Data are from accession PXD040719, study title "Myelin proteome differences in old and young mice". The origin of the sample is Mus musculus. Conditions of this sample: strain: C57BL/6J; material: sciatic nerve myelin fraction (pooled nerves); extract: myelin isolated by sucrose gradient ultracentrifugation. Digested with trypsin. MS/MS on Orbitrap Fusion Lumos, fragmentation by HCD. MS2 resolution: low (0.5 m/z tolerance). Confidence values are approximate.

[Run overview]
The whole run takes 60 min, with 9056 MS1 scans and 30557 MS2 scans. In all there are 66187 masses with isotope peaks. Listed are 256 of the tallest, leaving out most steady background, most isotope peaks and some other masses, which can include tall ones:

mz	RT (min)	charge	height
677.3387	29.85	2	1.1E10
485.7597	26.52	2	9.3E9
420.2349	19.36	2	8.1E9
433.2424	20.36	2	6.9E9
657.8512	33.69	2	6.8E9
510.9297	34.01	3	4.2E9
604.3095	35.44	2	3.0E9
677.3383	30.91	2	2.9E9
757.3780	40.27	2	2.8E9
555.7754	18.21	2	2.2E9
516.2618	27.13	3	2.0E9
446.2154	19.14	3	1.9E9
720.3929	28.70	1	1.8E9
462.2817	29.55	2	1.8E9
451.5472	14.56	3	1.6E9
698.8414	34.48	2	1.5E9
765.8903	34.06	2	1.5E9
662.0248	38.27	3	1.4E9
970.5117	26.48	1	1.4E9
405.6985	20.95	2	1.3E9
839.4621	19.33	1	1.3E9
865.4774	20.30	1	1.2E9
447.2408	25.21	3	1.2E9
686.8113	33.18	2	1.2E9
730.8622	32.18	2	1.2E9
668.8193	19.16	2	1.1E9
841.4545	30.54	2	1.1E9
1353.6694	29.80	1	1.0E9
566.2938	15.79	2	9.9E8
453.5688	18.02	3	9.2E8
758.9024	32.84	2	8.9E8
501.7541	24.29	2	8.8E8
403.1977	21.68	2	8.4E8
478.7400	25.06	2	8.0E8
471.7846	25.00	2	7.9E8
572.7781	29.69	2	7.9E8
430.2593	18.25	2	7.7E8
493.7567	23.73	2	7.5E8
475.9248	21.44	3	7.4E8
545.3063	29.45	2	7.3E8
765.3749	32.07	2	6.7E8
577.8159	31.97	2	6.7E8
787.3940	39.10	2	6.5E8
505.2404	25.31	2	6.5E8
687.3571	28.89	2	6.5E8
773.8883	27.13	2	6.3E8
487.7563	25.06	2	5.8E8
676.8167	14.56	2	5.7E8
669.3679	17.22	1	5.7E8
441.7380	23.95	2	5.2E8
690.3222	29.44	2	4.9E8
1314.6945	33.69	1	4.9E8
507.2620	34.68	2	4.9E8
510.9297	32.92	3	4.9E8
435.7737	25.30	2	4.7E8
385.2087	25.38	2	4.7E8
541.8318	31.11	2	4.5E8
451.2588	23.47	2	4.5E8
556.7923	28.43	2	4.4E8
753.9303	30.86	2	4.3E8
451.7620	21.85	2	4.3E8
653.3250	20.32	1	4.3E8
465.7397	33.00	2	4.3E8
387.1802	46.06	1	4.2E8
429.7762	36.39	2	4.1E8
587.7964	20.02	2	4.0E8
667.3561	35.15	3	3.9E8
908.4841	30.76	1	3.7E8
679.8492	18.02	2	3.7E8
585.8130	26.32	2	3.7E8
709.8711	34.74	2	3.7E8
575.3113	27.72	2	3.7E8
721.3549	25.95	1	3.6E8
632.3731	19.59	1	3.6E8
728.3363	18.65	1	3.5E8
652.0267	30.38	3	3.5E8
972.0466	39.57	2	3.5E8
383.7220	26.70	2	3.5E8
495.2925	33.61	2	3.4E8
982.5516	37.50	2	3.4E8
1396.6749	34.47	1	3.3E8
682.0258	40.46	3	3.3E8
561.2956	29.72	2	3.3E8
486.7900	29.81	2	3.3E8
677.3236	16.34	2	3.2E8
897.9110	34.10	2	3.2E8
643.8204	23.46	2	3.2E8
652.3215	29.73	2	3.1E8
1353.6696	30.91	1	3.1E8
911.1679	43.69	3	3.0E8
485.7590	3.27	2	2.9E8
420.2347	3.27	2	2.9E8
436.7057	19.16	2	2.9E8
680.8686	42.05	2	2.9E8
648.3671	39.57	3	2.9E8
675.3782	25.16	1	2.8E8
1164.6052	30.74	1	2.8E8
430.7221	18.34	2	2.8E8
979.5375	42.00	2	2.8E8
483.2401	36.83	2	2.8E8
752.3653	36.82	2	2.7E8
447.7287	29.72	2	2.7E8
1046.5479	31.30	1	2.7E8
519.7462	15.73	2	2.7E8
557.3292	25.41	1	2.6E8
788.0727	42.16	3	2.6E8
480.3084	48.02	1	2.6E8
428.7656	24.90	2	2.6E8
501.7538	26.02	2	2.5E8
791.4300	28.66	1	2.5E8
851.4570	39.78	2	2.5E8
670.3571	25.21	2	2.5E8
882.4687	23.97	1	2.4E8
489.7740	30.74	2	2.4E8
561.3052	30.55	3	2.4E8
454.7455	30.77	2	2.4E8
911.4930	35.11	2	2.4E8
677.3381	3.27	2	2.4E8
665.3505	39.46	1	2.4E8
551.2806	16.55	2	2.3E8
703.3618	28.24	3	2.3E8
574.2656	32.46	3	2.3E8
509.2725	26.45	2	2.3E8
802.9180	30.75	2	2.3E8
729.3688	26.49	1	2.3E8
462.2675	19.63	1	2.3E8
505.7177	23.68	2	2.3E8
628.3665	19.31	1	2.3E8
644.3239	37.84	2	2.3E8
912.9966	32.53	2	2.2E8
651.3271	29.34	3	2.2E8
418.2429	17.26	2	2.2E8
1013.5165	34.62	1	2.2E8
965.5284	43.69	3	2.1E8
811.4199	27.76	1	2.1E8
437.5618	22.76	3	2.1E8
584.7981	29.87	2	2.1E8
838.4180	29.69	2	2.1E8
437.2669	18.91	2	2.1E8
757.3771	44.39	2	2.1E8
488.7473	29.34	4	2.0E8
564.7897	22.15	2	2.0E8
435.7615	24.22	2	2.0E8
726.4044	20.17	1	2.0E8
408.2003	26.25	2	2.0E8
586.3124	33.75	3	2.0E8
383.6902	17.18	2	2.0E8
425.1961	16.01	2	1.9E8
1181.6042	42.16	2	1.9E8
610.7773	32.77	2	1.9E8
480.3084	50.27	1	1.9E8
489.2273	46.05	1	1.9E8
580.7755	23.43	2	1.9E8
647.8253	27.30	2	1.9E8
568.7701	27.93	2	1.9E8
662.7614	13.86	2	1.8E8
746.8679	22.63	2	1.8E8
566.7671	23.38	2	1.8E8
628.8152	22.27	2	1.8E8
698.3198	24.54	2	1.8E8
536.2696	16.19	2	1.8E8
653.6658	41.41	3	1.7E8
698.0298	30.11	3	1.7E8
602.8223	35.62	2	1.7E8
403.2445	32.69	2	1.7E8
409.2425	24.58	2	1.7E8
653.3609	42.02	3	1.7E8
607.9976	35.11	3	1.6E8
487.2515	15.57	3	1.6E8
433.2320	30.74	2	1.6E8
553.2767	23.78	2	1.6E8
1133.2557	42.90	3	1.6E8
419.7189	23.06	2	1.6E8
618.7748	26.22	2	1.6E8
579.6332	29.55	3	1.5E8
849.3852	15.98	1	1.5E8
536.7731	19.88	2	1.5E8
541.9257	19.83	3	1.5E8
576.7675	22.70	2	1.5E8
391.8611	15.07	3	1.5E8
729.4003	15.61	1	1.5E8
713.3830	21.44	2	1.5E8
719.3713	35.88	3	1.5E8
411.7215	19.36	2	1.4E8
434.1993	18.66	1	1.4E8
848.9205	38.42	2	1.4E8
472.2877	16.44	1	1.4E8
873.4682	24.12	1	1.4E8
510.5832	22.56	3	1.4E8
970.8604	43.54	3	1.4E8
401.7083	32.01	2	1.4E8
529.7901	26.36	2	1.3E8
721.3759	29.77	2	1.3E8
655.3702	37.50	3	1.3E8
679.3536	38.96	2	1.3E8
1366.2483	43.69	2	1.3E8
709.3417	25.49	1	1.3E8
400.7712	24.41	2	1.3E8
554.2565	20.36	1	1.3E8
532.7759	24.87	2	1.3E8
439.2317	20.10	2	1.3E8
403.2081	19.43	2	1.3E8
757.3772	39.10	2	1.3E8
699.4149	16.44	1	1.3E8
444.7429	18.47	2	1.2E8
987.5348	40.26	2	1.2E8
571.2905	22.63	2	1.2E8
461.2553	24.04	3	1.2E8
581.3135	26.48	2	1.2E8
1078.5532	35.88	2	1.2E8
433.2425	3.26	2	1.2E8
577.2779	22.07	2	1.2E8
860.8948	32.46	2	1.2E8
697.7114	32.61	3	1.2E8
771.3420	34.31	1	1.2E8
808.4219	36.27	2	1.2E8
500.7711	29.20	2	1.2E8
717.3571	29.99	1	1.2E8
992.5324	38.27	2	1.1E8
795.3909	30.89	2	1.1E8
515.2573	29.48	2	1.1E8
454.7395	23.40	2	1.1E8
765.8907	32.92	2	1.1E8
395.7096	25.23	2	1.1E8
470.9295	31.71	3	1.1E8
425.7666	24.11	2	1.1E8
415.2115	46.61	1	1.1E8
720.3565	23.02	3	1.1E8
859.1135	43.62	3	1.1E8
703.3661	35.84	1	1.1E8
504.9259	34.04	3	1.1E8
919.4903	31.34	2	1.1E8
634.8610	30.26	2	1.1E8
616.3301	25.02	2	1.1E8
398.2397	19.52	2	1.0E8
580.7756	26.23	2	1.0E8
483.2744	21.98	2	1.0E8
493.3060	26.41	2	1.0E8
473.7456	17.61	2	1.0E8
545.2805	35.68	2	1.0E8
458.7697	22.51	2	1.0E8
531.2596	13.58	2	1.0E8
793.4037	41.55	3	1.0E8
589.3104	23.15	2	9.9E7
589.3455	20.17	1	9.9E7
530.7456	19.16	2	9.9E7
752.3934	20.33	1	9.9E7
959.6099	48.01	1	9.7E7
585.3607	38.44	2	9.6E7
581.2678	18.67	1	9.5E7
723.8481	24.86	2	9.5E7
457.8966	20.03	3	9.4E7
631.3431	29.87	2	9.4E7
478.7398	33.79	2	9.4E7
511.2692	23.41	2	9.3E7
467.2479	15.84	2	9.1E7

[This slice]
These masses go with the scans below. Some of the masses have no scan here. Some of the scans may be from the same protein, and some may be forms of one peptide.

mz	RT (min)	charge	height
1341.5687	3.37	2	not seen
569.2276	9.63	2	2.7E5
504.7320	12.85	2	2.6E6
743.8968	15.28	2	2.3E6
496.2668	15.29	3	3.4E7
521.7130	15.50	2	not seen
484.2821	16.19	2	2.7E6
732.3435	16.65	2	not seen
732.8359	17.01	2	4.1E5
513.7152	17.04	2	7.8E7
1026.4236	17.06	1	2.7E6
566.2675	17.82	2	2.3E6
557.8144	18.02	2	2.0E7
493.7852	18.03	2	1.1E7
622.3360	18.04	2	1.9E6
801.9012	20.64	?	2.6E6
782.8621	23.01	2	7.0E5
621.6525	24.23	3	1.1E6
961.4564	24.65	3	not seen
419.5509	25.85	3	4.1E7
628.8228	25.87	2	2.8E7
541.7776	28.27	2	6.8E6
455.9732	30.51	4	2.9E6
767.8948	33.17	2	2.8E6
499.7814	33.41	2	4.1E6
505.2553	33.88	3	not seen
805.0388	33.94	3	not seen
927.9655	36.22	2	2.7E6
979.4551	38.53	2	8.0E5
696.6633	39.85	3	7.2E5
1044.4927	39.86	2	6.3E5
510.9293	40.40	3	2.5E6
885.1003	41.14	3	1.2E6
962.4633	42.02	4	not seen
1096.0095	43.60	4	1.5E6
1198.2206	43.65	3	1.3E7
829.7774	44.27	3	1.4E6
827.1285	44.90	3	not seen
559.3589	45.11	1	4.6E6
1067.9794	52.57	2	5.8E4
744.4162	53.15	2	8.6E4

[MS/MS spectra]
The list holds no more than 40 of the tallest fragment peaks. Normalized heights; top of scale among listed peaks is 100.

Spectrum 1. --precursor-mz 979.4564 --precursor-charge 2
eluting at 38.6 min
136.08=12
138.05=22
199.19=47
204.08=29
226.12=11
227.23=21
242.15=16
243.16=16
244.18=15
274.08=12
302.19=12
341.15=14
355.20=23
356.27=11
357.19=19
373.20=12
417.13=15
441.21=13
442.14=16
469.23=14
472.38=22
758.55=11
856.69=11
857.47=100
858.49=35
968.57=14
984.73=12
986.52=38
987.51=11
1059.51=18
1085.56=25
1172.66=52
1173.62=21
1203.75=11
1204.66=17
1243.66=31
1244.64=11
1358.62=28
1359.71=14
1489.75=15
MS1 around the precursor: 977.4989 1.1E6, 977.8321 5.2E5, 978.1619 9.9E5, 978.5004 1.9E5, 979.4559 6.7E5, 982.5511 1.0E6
Likeliest peptide: LIQNMDASVEPCTDFFK
Certainty: 99%
Interpreted peaks: 199.19 a2; 227.23 b2; 355.20 b3; 441.21 y3 or a4; 469.23 b4; 758.55 a7; 857.47 y7; 858.49 y7 iso1; 968.57 y8-H2O; 986.52 y8; 987.51 y8 iso1; 1085.56 y9; 1172.66 y10; 1173.62 y10 iso1; 1243.66 y11; 1244.64 y11 iso1; 1358.62 y12; 1359.71 y12 iso1; 1489.75 y13

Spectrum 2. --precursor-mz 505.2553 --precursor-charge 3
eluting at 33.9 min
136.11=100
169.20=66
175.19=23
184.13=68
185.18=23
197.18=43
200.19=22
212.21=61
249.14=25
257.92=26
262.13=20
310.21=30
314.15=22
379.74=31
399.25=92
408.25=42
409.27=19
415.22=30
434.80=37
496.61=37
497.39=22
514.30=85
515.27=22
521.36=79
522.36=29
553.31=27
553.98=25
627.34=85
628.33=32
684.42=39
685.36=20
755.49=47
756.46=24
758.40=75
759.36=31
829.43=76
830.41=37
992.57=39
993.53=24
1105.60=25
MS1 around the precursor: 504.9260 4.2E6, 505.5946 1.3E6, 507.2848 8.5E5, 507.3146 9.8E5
Likeliest peptide: (pyro)-QTPVLYAMLDHSR
Certainty: 99%
Interpreted peaks: 136.11 Imm-Y; 175.19 y1; 200.19 y3^2; 257.92 y4^2; 262.13 y2; 310.21 b3; 314.15 y5^2; 379.74 y6^2; 399.25 y3; 415.22 y7^2; 434.80 y11^3; 496.61 y8^2; 514.30 y4; 515.27 y4 iso1; 553.31 y9^2; 627.34 y5; 628.33 y5 iso1; 758.40 y6; 759.36 y6 iso1; 829.43 y7; 830.41 y7 iso1; 992.57 y8; 993.53 y8 iso1; 1105.60 y9

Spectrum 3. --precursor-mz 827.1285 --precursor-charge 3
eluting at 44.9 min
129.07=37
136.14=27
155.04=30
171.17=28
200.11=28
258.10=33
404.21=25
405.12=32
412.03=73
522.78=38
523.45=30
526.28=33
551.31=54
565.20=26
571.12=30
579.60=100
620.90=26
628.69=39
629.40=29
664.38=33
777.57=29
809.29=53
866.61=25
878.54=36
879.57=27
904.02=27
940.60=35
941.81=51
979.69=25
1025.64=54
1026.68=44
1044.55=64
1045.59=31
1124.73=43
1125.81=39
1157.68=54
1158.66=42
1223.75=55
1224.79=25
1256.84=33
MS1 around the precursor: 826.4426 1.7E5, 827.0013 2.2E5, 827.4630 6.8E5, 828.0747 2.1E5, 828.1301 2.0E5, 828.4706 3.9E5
Likeliest peptide: NILGHAFYQLVVVFTLLFAGEK
Certainty: 90%
Interpreted peaks: 129.07 y1-H2O; 136.14 Imm-Y; 171.17 b3^2; 200.11 a2; 404.21 y4; 522.78 b9^2; 551.31 y5; 579.60 b10^2; 628.69 b11^2; 664.38 y6; 777.57 y7; 878.54 y8; 1025.64 y9; 1026.68 y9 iso1; 1044.55 b9; 1045.59 b9 iso1; 1124.73 y10; 1157.68 b10; 1158.66 b10 iso1; 1223.75 y11; 1224.79 y11 iso1; 1256.84 b11

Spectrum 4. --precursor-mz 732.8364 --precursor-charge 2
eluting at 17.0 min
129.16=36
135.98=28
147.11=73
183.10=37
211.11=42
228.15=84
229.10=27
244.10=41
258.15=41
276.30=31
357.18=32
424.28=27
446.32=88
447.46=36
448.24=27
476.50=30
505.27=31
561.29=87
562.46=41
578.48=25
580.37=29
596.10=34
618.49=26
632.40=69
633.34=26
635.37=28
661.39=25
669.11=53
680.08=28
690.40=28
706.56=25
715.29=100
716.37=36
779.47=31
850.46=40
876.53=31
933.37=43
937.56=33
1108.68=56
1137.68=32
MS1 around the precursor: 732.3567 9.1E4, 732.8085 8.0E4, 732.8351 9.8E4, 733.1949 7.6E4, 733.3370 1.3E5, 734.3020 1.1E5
Likeliest peptide: LNEGNSAM(ox)AN(deam)GIEK
Certainty: 98%
Interpreted peaks: 129.16 y1-H2O; 147.11 y1; 211.11 b2-NH3; 228.15 b2; 276.30 y2; 357.18 b3; 446.32 y4; 447.46 y4 iso1; 561.29 y5; 562.46 y5 iso1; 632.40 y6; 633.34 y6 iso1; 779.47 y7; 850.46 y8; 937.56 y9; 1108.68 y11

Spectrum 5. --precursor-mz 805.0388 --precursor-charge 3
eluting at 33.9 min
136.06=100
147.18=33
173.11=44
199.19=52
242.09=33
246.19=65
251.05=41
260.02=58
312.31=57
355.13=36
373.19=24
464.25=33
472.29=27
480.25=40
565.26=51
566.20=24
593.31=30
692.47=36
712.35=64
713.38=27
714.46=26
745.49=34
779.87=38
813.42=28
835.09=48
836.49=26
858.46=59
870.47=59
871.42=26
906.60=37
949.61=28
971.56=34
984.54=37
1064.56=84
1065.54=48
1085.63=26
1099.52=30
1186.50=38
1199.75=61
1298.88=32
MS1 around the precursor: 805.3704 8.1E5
Likeliest peptide: DGSIVIHNLDYSDNGTFTCDVK
Certainty: 99%
Interpreted peaks: 136.06 Imm-Y; 147.18 y1; 173.11 b2; 242.09 b3-H2O; 246.19 y2; 260.02 b3; 355.13 b4-H2O; 373.19 b4; 464.25 y4; 472.29 b5; 565.26 y5; 566.20 y5 iso1; 712.35 y6; 713.38 y6 iso1; 813.42 y7; 836.49 b8; 870.47 y8; 871.42 y8 iso1; 949.61 b9; 971.56 y17^2; 984.54 y9; 1064.56 b10; 1065.54 b10 iso1; 1099.52 y10; 1186.50 y11

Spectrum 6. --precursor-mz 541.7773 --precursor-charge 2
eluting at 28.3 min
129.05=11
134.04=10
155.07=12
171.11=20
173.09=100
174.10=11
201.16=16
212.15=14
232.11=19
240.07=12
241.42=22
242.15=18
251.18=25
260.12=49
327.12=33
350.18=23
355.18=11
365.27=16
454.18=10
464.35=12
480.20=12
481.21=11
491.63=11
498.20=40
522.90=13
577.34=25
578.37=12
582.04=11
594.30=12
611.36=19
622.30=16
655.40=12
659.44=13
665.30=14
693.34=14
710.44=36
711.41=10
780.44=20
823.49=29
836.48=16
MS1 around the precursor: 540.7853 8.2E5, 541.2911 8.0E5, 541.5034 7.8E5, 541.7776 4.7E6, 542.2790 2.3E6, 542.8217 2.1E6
Compared with scan 5, this peptide measures about 1330.55 Da lighter. Recurring here: that scan's b2, b3 and b8.
Likeliest peptide: DGSIVIHNLD
Certainty: 99%
Interpreted peaks: 134.04 y1; 155.07 b2-H2O; 173.09 b2; 232.11 a3; 242.15 b3-H2O; 260.12 b3; 355.18 b4-H2O; 454.18 b5-H2O; 480.20 y4-H2O; 498.20 y4; 594.30 y5-NH3; 611.36 y5; 710.44 y6; 711.41 y6 iso1; 823.49 y7; 836.48 b8

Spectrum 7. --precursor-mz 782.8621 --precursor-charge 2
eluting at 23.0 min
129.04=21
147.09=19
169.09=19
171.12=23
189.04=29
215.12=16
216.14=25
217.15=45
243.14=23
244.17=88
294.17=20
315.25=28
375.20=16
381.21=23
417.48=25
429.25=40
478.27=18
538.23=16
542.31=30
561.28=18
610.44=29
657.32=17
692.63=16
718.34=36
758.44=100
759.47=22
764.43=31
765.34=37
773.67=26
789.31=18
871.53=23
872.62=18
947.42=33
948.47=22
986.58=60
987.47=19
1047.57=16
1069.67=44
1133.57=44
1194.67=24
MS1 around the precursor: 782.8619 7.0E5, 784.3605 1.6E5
Likeliest peptide: SESQM(ox)DITDINAPK
Certainty: 99%
Interpreted peaks: 129.04 y1-H2O; 147.09 y1; 189.04 a2; 217.15 b2; 244.17 y2; 315.25 y3; 429.25 y4; 542.31 y5; 561.28 b5-H2O; 657.32 y6; 758.44 y7; 759.47 y7 iso1; 789.31 b7-H2O; 871.53 y8; 986.58 y9; 987.47 y9 iso1; 1133.57 y10

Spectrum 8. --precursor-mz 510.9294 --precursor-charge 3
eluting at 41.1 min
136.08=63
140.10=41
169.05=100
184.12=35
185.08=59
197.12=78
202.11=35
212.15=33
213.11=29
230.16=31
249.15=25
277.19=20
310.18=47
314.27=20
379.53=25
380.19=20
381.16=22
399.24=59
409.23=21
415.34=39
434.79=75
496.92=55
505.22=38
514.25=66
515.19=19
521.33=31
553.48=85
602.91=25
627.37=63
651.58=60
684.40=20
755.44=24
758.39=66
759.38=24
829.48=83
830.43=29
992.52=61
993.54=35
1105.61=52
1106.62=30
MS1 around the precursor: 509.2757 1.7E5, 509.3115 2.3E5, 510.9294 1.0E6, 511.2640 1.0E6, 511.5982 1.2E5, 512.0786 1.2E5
Relative to scan 2, the neutral mass is about 17.02 Da heavier. Recurring here: scan 2's y6^2, y7, y7^2, y8, y8^2, y9, y9^2 and y11^3.
Likeliest peptide: QTPVLYAMLDHSR
Certainty: 99%
Interpreted peaks: 136.08 Imm-Y; 202.11 a2; 212.15 b2-H2O; 230.16 b2; 277.19 y7^3; 310.18 b3-NH3; 314.27 y5^2; 379.53 y6^2; 381.16 y3-H2O; 399.24 y3; 409.23 b4-NH3; 415.34 y7^2; 434.79 y11^3; 496.92 y8^2; 505.22 precursor-H2O^3; 514.25 y4; 515.19 y4 iso1; 521.33 b5-H2O; 553.48 y9^2; 602.91 y10^2; 627.37 y5; 651.58 y11^2; 684.40 b6-H2O; 755.44 b7-H2O; 758.39 y6; 759.38 y6 iso1; 829.48 y7; 830.43 y7 iso1; 992.52 y8; 993.54 y8 iso1; 1105.61 y9; 1106.62 y9 iso1

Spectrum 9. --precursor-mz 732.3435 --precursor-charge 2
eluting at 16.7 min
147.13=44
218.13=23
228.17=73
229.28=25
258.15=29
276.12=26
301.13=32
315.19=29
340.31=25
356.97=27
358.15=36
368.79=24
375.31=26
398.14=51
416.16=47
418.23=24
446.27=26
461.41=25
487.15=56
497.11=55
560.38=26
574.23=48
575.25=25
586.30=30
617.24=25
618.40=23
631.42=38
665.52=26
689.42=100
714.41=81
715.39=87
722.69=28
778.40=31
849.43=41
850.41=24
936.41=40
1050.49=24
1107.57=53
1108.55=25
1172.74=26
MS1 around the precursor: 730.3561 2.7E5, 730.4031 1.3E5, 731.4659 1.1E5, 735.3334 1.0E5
Relative to scan 4, this peptide measures about 0.99 Da lighter. Shared peaks include that scan's b2, y1, y2 and y4.
Likeliest peptide: LNEGNSAM(ox)ANGIEK
Certainty: 99%
Interpreted peaks: 147.13 y1; 228.17 b2; 258.15 y2-H2O; 276.12 y2; 340.31 b3-NH3; 446.27 y4; 560.38 y5; 631.42 y6; 778.40 y7; 849.43 y8; 850.41 y8 iso1; 936.41 y9; 1050.49 y10; 1107.57 y11; 1108.55 y11 iso1

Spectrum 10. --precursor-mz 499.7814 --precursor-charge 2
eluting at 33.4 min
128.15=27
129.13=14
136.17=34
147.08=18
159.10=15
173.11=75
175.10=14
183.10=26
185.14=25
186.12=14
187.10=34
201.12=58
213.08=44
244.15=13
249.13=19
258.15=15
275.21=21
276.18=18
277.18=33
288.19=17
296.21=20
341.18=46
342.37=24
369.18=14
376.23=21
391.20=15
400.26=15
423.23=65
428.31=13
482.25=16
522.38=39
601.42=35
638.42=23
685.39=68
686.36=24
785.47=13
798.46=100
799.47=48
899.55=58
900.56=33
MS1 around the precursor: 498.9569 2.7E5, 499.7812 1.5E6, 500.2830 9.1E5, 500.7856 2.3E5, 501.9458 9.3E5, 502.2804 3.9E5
Likeliest peptide: VTLYVFEK
Certainty: 99%
Interpreted peaks: 136.17 Imm-Y; 147.08 y1; 173.11 a2; 183.10 b2-H2O; 201.12 b2; 258.15 y2-H2O; 276.18 y2; 296.21 b3-H2O; 423.23 y3; 522.38 y4; 685.39 y5; 686.36 y5 iso1; 798.46 y6; 799.47 y6 iso1; 899.55 y7; 900.56 y7 iso1

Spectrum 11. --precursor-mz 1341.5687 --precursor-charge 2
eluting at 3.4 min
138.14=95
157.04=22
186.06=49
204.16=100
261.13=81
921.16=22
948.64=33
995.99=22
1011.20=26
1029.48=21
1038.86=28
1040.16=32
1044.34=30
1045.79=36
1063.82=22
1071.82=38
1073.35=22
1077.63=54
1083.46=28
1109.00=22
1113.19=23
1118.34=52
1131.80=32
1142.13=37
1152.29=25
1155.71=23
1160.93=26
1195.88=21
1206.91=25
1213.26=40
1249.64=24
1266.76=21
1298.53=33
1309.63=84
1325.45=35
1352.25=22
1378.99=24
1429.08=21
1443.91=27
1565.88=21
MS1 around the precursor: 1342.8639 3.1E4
Likeliest peptide: unknown

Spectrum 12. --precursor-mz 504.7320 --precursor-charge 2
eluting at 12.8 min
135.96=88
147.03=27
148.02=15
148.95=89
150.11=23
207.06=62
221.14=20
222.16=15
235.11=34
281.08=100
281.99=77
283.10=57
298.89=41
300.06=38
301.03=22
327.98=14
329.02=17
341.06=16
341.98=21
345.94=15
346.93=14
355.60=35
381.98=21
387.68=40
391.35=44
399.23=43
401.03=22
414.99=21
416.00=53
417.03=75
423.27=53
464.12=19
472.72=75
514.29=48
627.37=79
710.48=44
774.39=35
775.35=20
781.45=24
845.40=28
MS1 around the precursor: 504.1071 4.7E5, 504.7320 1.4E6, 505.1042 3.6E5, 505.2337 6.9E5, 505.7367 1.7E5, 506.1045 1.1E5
Compared with scan 8, this peptide measures about 522.32 Da lighter. Recurring here: that scan's y3, y4 and y5.
Likeliest peptide: YAM(ox)LDHSR
Certainty: 99%
Interpreted peaks: 207.06 a2; 235.11 b2; 387.68 y6^2; 399.23 y3; 423.27 y7^2; 514.29 y4; 627.37 y5; 774.39 y6; 775.35 y6 iso1; 845.40 y7

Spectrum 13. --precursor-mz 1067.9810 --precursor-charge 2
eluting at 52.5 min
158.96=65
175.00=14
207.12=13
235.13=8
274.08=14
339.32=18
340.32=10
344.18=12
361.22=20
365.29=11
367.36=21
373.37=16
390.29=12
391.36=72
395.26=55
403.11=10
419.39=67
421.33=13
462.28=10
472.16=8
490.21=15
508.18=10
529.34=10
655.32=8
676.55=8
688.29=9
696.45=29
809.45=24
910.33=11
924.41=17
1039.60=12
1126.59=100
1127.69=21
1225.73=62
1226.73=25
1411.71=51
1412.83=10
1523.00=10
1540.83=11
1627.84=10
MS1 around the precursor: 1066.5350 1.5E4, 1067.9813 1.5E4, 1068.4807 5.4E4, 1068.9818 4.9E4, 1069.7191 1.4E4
Likeliest peptide: SFWSSEWVSDDISFTWR
Certainty: 99%
Interpreted peaks: 158.96 Imm-W; 175.00 y1; 207.12 a2; 235.13 b2; 344.18 y2-NH3; 361.22 y2; 403.11 b3-H2O; 421.33 b3; 462.28 y3; 490.21 b4-H2O; 508.18 b4; 696.45 y5; 809.45 y6; 910.33 b7; 924.41 y7; 1039.60 y8; 1126.59 y9; 1127.69 y9 iso1; 1225.73 y10; 1226.73 y10 iso1; 1411.71 y11; 1412.83 y11 iso1; 1540.83 y12; 1627.84 y13

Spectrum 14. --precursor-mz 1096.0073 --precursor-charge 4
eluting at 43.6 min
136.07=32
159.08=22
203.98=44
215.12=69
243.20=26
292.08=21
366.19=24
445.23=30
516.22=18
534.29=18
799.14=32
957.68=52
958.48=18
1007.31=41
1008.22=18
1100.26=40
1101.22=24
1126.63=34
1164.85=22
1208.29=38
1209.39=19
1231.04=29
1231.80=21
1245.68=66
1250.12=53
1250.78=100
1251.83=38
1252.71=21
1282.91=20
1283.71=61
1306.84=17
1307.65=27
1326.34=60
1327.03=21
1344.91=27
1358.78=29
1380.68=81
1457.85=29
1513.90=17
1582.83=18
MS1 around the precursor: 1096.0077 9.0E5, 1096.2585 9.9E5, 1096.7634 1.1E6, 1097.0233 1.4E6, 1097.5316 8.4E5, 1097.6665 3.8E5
Likeliest peptide: EIYGAVGSQVTLHCSFWSSEWVSDDISFTWRYQPEGGR picked at isotope +1
Certainty: 30%
Runners-up: EIYGAVGSQVTLHCSFWSSEWVSDDISFTWRYQ(deam)PEGGR, 5%; another sequence or form, 65%
Interpreted peaks (best match): 136.07 Imm-Y; 159.08 Imm-W; 215.12 a2; 243.20 b2; 445.23 b4-H2O; 516.22 b5-H2O; 534.29 b5; 799.14 y13^2; 957.68 y16^2; 1007.31 y17^2; 1100.26 y18^2; 1126.63 y28^3; 1164.85 y19^2; 1208.29 y20^2; 1231.04 y31^3; 1250.12 y32^3; 1282.91 y33^3; 1306.84 y34^3; 1344.91 y22^2

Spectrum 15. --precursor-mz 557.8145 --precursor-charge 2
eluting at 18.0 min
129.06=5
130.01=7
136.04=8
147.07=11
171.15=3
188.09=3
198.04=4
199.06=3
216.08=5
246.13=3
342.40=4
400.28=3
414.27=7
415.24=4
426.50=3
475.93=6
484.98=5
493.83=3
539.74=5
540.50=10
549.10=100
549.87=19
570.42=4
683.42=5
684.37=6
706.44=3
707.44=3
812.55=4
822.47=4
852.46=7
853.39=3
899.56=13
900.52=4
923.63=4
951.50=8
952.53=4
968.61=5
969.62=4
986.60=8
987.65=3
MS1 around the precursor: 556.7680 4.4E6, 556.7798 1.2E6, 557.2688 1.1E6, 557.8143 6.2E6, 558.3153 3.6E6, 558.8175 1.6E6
Likeliest peptide: QSSELRPAVK
Certainty: 99%
Interpreted peaks: 129.06 y1-H2O; 130.01 y1-NH3; 147.07 y1; 188.09 a2; 198.04 b2-H2O; 216.08 b2; 246.13 y2; 493.83 y9^2; 549.10 precursor-H2O^2; 570.42 y5; 684.37 b6-NH3; 812.55 y7; 852.46 b8-NH3; 853.39 b8-NH3 iso1; 899.56 y8; 900.52 y8 iso1; 951.50 b9-NH3; 952.53 b9-NH3 iso1; 986.60 y9; 987.65 y9 iso1

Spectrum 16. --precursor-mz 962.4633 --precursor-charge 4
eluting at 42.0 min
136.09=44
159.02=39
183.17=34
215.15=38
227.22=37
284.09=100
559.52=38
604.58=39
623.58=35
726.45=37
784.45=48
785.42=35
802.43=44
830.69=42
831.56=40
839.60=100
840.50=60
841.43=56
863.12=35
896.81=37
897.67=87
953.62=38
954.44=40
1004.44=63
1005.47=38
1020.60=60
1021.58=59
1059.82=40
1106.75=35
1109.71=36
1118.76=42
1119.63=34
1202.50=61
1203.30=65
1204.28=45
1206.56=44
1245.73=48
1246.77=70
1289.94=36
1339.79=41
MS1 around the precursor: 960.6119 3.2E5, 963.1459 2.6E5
Likeliest peptide: KCPDYTCPITFSSPADITILLDSSASVGSHNFETTK picked at isotope +1
Certainty: 90%
Interpreted peaks: 136.09 Imm-Y; 726.45 y14^2; 953.62 y18^2; 1004.44 y19^2; 1020.60 y9; 1202.50 y23^2; 1206.56 y11; 1245.73 y24^2

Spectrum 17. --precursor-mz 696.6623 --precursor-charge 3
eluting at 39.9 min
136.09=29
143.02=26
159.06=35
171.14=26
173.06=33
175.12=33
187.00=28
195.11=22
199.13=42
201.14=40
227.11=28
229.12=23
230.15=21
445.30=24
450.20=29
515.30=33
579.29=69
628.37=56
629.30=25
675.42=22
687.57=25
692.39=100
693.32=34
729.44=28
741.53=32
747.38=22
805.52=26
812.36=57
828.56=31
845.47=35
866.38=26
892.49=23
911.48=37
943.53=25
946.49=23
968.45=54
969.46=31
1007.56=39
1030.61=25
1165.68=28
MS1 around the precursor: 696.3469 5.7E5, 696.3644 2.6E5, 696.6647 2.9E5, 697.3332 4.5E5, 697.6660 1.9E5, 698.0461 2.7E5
Likeliest peptide: APM(ox)EFGYVGIDSILEQM(ox)R
Certainty: 99%
Interpreted peaks: 136.09 Imm-Y; 175.12 y1; 445.30 b4; 450.20 y3; 579.29 y4; 675.42 y5-NH3; 692.39 y5; 693.32 y5 iso1; 805.52 y6; 812.36 b7; 892.49 y7; 911.48 b8; 968.45 b9; 969.46 b9 iso1; 1007.56 y8

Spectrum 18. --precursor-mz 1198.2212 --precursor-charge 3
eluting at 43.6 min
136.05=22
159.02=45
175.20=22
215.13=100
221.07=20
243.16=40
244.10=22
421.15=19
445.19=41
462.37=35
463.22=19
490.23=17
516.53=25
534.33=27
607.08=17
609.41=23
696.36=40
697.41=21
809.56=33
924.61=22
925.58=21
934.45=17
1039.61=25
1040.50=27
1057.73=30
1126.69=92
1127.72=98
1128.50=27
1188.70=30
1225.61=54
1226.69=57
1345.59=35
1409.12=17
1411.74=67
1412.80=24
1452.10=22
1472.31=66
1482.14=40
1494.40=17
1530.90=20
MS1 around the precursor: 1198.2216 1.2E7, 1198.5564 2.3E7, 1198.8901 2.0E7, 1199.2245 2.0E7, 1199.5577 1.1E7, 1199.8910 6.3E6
Relative to scan 13, the neutral mass is about 1457.69 Da heavier. The peaks in common include scan 13's y3, y5, y6, y7, y8, y9, y10 and y11.
Likeliest peptide: EIYGAVGSQVTLHCSFWSSEWVSDDISFTWR
Certainty: 99%
Interpreted peaks: 136.05 Imm-Y; 159.02 Imm-W; 175.20 y1; 215.13 a2; 243.16 b2; 462.37 y3; 534.33 b5; 609.41 y4; 696.36 y5; 697.41 y5 iso1; 809.56 y6; 924.61 y7; 1039.61 y8; 1126.69 y9; 1225.61 y10; 1409.12 y23^2; 1411.74 y11; 1412.80 y11 iso1; 1452.10 y24^2

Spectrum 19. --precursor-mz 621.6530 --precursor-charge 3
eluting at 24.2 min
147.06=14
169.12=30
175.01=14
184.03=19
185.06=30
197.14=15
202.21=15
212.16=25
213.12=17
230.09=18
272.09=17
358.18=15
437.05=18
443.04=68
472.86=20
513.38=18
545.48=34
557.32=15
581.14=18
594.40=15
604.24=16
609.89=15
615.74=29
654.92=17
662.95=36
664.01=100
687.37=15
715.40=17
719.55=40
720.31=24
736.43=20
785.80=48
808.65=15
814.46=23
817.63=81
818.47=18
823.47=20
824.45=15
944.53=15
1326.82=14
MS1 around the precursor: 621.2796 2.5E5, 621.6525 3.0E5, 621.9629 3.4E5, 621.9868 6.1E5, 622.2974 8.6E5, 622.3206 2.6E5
Compared with scan 8, this peptide measures about 332.17 Da heavier. The peaks in common include that scan's b2. Shifted by that mass, divided by the ion's charge: scan 8's y7^2 to 581.14 (y10^2 here), y8^2 to 662.95 (y11^2 here), y9^2 to 719.55 (y12^2 here), y11^2 to 817.63 (y14^2 here).
Likeliest peptide: QTPVLYAM(ox)LDHSRSTK
Certainty: 99%
Interpreted peaks: 147.06 y1; 202.21 a2; 212.16 b2-H2O; 230.09 b2; 358.18 y6^2 or y9-H2O^3; 545.48 y14^3 or y9^2; 581.14 y10^2; 615.74 precursor-H2O^3; 662.95 y11^2; 715.40 y6; 719.55 y12^2; 808.65 b14^2 or y14-H2O^2; 817.63 y14^2

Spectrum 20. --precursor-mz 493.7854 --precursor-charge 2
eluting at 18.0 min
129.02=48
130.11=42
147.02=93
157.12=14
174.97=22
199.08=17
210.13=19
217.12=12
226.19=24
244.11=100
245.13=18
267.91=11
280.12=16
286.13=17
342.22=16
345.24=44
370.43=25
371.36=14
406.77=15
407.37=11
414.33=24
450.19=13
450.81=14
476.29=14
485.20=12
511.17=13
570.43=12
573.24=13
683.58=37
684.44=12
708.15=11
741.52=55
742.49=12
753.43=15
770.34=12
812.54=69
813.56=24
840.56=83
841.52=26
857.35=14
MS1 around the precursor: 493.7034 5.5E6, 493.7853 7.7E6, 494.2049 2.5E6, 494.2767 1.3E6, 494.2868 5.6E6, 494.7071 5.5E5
Likeliest peptide: SSELRPAVK
Certainty: 99%
Interpreted peaks: 129.02 y1-H2O; 147.02 y1 or a2; 157.12 b2-H2O; 174.97 b2; 286.13 b3-H2O; 342.22 y6^2; 406.77 y7^2; 414.33 y4; 570.43 y5; 573.24 b5; 683.58 y6; 684.44 y6 iso1; 741.52 b7; 742.49 b7 iso1; 812.54 y7; 813.56 y7 iso1; 840.56 b8; 841.52 b8 iso1

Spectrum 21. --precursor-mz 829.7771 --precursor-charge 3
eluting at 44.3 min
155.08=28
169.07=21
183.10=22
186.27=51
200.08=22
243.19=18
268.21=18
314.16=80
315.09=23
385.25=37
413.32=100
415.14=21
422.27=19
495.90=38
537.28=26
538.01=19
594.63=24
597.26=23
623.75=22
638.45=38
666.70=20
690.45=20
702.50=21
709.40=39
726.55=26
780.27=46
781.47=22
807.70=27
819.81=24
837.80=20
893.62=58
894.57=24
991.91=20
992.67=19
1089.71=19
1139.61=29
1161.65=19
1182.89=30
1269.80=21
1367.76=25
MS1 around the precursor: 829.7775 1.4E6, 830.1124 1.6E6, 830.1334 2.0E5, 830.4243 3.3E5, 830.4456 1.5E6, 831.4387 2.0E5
Likeliest peptide: AQNVPLPVSTLVEFVIAATDCTAK
Certainty: 99%
Interpreted peaks: 183.10 b2-NH3; 200.08 b2; 314.16 b3; 385.25 a4; 413.32 b4; 422.27 y4; 537.28 y5; 638.45 y6; 702.50 b7-H2O; 709.40 y7; 780.27 y8; 781.47 y8 iso1; 893.62 y9; 894.57 y9 iso1; 1139.61 y11; 1367.76 y13

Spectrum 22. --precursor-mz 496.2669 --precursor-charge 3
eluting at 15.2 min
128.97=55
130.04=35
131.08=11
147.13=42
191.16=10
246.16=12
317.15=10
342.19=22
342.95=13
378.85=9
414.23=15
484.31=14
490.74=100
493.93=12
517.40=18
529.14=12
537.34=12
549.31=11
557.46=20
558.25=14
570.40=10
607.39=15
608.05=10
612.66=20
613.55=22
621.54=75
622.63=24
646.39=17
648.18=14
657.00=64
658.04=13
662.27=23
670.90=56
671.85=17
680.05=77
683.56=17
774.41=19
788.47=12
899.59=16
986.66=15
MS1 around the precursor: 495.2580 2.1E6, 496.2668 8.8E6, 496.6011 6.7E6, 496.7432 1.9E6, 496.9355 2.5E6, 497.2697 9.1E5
Compared with scan 15, the neutral mass is about 372.16 Da heavier. The peaks in common include that scan's y1, y2, y5, y8, y9 and y9^2.
Likeliest peptide: KDEQSSELRPAVK
Certainty: 99%
Interpreted peaks: 147.13 y1; 246.16 y2; 317.15 y3; 342.19 y6^2; 414.23 y4; 493.93 y9^2; 537.34 b9^2; 570.40 y5; 613.55 y11-H2O^2; 621.54 b11^2; 670.90 b12^2; 680.05 y12^2; 683.56 y6; 899.59 y8; 986.66 y9

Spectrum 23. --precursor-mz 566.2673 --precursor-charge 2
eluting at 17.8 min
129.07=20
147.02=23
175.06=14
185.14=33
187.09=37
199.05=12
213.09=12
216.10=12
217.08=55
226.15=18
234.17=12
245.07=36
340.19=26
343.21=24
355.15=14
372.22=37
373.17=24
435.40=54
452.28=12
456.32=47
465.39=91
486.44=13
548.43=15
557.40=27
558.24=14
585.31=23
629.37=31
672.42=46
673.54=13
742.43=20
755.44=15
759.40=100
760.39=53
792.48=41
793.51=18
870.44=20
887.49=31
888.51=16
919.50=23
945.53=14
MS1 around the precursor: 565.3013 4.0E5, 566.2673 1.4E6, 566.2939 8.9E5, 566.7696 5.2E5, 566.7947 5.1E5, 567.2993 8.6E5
Likeliest peptide: DEQSSELRPA
Certainty: 99%
Interpreted peaks: 187.09 y2; 217.08 a2; 245.07 b2; 343.21 y3; 355.15 b3-H2O; 373.17 b3; 456.32 y4; 557.40 precursor-H2O^2; 585.31 y5; 672.42 y6; 673.54 y6 iso1; 742.43 y7-NH3; 759.40 y7; 760.39 y7 iso1; 870.44 y8-NH3; 887.49 y8; 888.51 y8 iso1; 945.53 b8

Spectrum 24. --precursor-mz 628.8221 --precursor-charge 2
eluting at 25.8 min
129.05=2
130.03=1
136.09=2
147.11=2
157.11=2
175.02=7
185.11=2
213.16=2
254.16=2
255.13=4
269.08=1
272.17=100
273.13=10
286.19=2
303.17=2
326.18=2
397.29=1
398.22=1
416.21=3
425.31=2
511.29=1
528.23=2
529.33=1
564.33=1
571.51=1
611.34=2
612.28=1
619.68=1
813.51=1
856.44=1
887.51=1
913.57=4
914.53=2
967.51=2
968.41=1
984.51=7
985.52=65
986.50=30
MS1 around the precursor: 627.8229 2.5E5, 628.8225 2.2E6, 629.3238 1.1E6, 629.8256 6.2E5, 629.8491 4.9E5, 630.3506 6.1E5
Likeliest peptide: ERIQ(deam)WVGDPR
Certainty: 95%
Interpreted peaks: 175.02 y1; 255.13 y2-NH3; 272.17 y2; 967.51 b8-H2O; 985.52 b8; 986.50 b8 iso1

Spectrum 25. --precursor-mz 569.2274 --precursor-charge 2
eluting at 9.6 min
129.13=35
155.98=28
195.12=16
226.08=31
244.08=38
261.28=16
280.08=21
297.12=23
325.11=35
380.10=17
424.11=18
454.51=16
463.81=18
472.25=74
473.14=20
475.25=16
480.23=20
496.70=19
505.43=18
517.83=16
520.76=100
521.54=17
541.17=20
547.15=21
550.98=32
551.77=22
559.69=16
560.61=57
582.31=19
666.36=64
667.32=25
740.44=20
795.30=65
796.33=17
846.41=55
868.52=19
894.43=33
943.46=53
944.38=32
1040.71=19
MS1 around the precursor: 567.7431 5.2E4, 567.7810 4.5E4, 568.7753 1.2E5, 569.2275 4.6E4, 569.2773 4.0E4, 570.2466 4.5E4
Likeliest peptide: ENVEGEDCSR
Certainty: 90%
Interpreted peaks: 226.08 b2-H2O; 244.08 b2; 325.11 b3-H2O; 472.25 b4; 473.14 b4 iso1; 480.23 y4; 560.61 precursor-H2O^2; 666.36 y6; 667.32 y6 iso1; 795.30 y7; 796.33 y7 iso1; 894.43 y8

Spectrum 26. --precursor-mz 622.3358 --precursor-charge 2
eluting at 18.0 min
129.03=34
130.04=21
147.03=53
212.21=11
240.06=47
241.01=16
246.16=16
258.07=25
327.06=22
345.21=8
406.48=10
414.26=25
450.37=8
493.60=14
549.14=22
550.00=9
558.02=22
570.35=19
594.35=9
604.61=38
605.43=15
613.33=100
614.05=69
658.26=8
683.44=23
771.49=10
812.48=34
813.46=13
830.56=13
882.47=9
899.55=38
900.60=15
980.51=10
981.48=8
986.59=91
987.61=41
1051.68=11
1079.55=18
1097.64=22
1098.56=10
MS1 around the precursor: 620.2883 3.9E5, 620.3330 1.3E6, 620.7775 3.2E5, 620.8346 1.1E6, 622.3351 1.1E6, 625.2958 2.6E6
Relative to scan 15, this peptide measures about 129.04 Da heavier. The two peak together, so the shorter may have broken off the longer in the ion source. The peaks in common include that scan's y1, y2, y5, y7, y8 and y9. Shifted by that mass, divided by the ion's charge: that scan's b2 to 345.21 (b3 here), y9^2 to 558.02 (y10^2 here).
Likeliest peptide: EQSSELRPAVK
Certainty: 99%
Interpreted peaks: 129.03 y1-H2O; 147.03 y1; 240.06 b2-H2O; 246.16 y2; 258.07 b2; 327.06 b3-H2O; 345.21 b3; 414.26 y4; 450.37 y8^2; 558.02 y10^2; 570.35 y5; 613.33 precursor-H2O^2; 683.44 y6; 812.48 y7; 813.46 y7 iso1; 882.47 y8-NH3; 899.55 y8; 900.60 y8 iso1; 980.51 b9-H2O; 986.59 y9; 987.61 y9 iso1; 1079.55 b10-H2O; 1097.64 b10; 1098.56 b10 iso1

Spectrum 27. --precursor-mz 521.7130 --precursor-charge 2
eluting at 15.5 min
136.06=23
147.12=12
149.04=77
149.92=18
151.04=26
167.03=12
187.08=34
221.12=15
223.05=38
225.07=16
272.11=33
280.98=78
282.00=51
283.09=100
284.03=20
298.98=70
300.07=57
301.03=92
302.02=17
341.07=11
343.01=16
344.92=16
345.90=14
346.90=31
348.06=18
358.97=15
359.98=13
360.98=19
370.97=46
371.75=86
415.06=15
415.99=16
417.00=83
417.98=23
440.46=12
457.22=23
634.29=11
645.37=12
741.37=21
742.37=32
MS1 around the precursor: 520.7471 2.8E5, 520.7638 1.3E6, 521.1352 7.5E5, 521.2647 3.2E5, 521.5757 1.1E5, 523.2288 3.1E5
Likeliest peptide: NM(ox)M(ox)GLDSDK
Certainty: 90%
Interpreted peaks: 147.12 y1; 634.29 y6

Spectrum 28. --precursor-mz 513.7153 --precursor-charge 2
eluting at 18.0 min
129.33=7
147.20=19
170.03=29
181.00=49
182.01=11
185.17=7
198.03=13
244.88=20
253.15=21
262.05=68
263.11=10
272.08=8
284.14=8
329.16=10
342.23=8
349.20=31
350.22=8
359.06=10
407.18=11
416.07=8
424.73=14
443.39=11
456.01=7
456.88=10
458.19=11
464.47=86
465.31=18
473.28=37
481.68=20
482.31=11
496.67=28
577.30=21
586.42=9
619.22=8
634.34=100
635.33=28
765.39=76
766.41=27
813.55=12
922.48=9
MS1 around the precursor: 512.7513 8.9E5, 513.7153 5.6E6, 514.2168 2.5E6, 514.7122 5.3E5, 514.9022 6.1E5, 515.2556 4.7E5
Likeliest peptide: NM(ox)MGLDSDK
Certainty: 95%
Interpreted peaks: 147.20 y1; 262.05 b2 or y2; 349.20 y3; 350.22 y3 iso1; 456.88 y8^2; 464.47 y4; 465.31 y4 iso1; 577.30 y5; 634.34 y6; 635.33 y6 iso1; 765.39 y7; 766.41 y7 iso1

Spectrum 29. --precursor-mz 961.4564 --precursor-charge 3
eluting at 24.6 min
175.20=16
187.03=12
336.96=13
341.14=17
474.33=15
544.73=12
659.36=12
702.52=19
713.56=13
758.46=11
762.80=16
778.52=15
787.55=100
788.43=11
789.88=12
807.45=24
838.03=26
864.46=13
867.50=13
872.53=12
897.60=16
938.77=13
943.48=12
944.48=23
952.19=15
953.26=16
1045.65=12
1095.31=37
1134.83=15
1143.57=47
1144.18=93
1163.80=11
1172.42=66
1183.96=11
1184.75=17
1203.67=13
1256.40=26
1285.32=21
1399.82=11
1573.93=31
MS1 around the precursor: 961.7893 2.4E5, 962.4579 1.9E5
Likeliest peptide: none found

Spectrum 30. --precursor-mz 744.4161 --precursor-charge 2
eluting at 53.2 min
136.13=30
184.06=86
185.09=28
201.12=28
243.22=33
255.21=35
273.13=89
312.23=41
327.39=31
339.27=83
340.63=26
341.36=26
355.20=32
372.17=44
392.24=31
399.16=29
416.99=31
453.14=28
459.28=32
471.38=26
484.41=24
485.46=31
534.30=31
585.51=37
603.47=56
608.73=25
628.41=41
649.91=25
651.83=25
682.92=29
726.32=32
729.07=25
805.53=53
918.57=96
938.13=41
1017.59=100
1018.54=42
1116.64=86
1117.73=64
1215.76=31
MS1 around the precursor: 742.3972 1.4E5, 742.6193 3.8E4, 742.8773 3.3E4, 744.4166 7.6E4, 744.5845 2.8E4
Likeliest peptide: GSQVVVIEMELRK
Certainty: 90%
Interpreted peaks: 255.21 b3-H2O; 273.13 b3; 355.20 b4-NH3; 372.17 b4; 453.14 b5-H2O; 471.38 b5; 608.73 y10^2; 805.53 y6; 918.57 y7; 1017.59 y8; 1018.54 y8 iso1; 1116.64 y9; 1117.73 y9 iso1; 1215.76 y10

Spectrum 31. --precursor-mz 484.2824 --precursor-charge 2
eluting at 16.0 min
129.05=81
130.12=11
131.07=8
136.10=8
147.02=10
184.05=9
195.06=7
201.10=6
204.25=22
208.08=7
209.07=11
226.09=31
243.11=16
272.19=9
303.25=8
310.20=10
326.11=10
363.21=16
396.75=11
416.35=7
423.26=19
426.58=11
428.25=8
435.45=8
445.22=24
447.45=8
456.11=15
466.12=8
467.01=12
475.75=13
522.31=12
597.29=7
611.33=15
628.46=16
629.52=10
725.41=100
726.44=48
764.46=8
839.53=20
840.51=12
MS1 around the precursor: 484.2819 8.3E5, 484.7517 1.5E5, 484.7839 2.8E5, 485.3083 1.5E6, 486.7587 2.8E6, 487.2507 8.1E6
Likeliest peptide: KNPPDIVGK
Certainty: 99%
Interpreted peaks: 129.05 y1-H2O; 147.02 y1; 204.25 y2; 226.09 b2-NH3; 243.11 b2; 303.25 y3; 363.21 y7^2; 416.35 y4; 611.33 y6-NH3; 628.46 y6; 725.41 y7; 726.44 y7 iso1; 764.46 b7; 839.53 y8; 840.51 y8 iso1

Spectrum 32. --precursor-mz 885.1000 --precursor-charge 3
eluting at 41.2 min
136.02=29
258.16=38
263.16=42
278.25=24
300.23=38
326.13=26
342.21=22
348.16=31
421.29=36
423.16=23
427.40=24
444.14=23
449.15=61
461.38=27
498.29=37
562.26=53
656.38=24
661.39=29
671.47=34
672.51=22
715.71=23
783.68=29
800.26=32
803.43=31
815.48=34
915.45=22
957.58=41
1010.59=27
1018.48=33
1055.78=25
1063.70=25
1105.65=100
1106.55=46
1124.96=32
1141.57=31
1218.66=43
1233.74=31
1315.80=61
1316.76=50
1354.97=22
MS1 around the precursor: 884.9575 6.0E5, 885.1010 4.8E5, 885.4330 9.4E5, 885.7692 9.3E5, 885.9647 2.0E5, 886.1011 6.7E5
Likeliest peptide: YVWLVYEQEQPLSCDEPILSNK
Certainty: 99%
Interpreted peaks: 136.02 Imm-Y; 263.16 b2; 348.16 y3; 421.29 a3; 449.15 b3; 461.38 y4; 562.26 b4; 661.39 b5; 671.47 y6; 915.45 y8; 1018.48 y9; 1105.65 y10; 1106.55 y10 iso1; 1218.66 y11; 1315.80 y12; 1316.76 y12 iso1

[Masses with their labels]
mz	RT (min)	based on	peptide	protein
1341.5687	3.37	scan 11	unknown	-
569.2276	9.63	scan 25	ENVEGEDCSR	Lama2
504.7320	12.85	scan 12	YAM(ox)LDHSR	Mpz
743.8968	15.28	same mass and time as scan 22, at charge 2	KDEQSSELRPAVK	Mpz
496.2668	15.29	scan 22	KDEQSSELRPAVK	Mpz
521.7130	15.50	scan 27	NM(ox)M(ox)GLDSDK	Mpz
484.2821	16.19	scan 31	KNPPDIVGK	Mpz
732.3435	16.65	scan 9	LNEGNSAM(ox)ANGIEK	Septin9
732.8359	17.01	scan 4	LNEGNSAM(ox)AN(deam)GIEK	Septin9
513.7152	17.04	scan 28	NM(ox)MGLDSDK	Mpz
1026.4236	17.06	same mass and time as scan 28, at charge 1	NM(ox)MGLDSDK	Mpz
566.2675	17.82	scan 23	DEQSSELRPA	Mpz
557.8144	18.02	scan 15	QSSELRPAVK	Mpz
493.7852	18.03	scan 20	SSELRPAVK	Mpz
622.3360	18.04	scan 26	EQSSELRPAVK	Mpz
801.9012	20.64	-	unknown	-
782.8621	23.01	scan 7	SESQM(ox)DITDINAPK	Mme
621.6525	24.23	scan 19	QTPVLYAM(ox)LDHSRSTK	Mpz
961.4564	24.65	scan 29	unknown	-
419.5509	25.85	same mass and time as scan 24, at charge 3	ERIQ(deam)WVGDPR	Mpz
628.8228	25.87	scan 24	ERIQ(deam)WVGDPR	Mpz
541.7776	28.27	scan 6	DGSIVIHNLD	Mpz
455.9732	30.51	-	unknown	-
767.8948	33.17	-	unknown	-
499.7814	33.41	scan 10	VTLYVFEK	Mpz
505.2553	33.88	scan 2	(pyro)-QTPVLYAMLDHSR	Mpz
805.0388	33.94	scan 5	DGSIVIHNLDYSDNGTFTCDVK	Mpz
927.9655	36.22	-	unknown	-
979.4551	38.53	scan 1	LIQNMDASVEPCTDFFK	Mme
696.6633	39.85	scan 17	APM(ox)EFGYVGIDSILEQM(ox)R	Septin9
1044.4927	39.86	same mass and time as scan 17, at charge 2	APM(ox)EFGYVGIDSILEQM(ox)R	Septin9
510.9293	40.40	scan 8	QTPVLYAMLDHSR	Mpz
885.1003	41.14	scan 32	YVWLVYEQEQPLSCDEPILSNK	Pebp1
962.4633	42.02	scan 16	KCPDYTCPITFSSPADITILLDSSASVGSHNFETTK picked at isotope +1	Col6a1
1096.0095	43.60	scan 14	EIYGAVGSQVTLHCSFWSSEWVSDDISFTWRYQPEGGR picked at isotope +1 (only a guess)	Mpz, if the peptide is right
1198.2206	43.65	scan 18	EIYGAVGSQVTLHCSFWSSEWVSDDISFTWR	Mpz
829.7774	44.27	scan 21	AQNVPLPVSTLVEFVIAATDCTAK	Ahsg
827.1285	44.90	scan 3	NILGHAFYQLVVVFTLLFAGEK	Atp2b1
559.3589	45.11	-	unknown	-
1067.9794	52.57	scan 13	SFWSSEWVSDDISFTWR	Mpz
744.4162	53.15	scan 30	GSQVVVIEMELRK	Mpz

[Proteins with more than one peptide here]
- Scans 1 and 7: 2 peptides of Neprilysin (Mme, Q61391). These scans cover residues 4-17 and 69-85 of its 750 residues.
- Scans 2, 5, 6, 8, 10, 12, 13, 15, 18, 19, 20, 22, 23, 24, 26, 27, 28, 30 and 31: 17 peptides of Myelin protein P0 (Mpz, A0A5F8MPM4). These scans cover residues 37-67, 97-106, 109-138, 142-149, 215-230, 267-291 and 304-312 of its 312 residues. Scan 14 may belong here too.
- Scans 4, 9 and 17: 2 peptides of Septin-9 (Septin9, Q80UG5). These scans cover residues 270-287 and 563-576 of its 583 residues.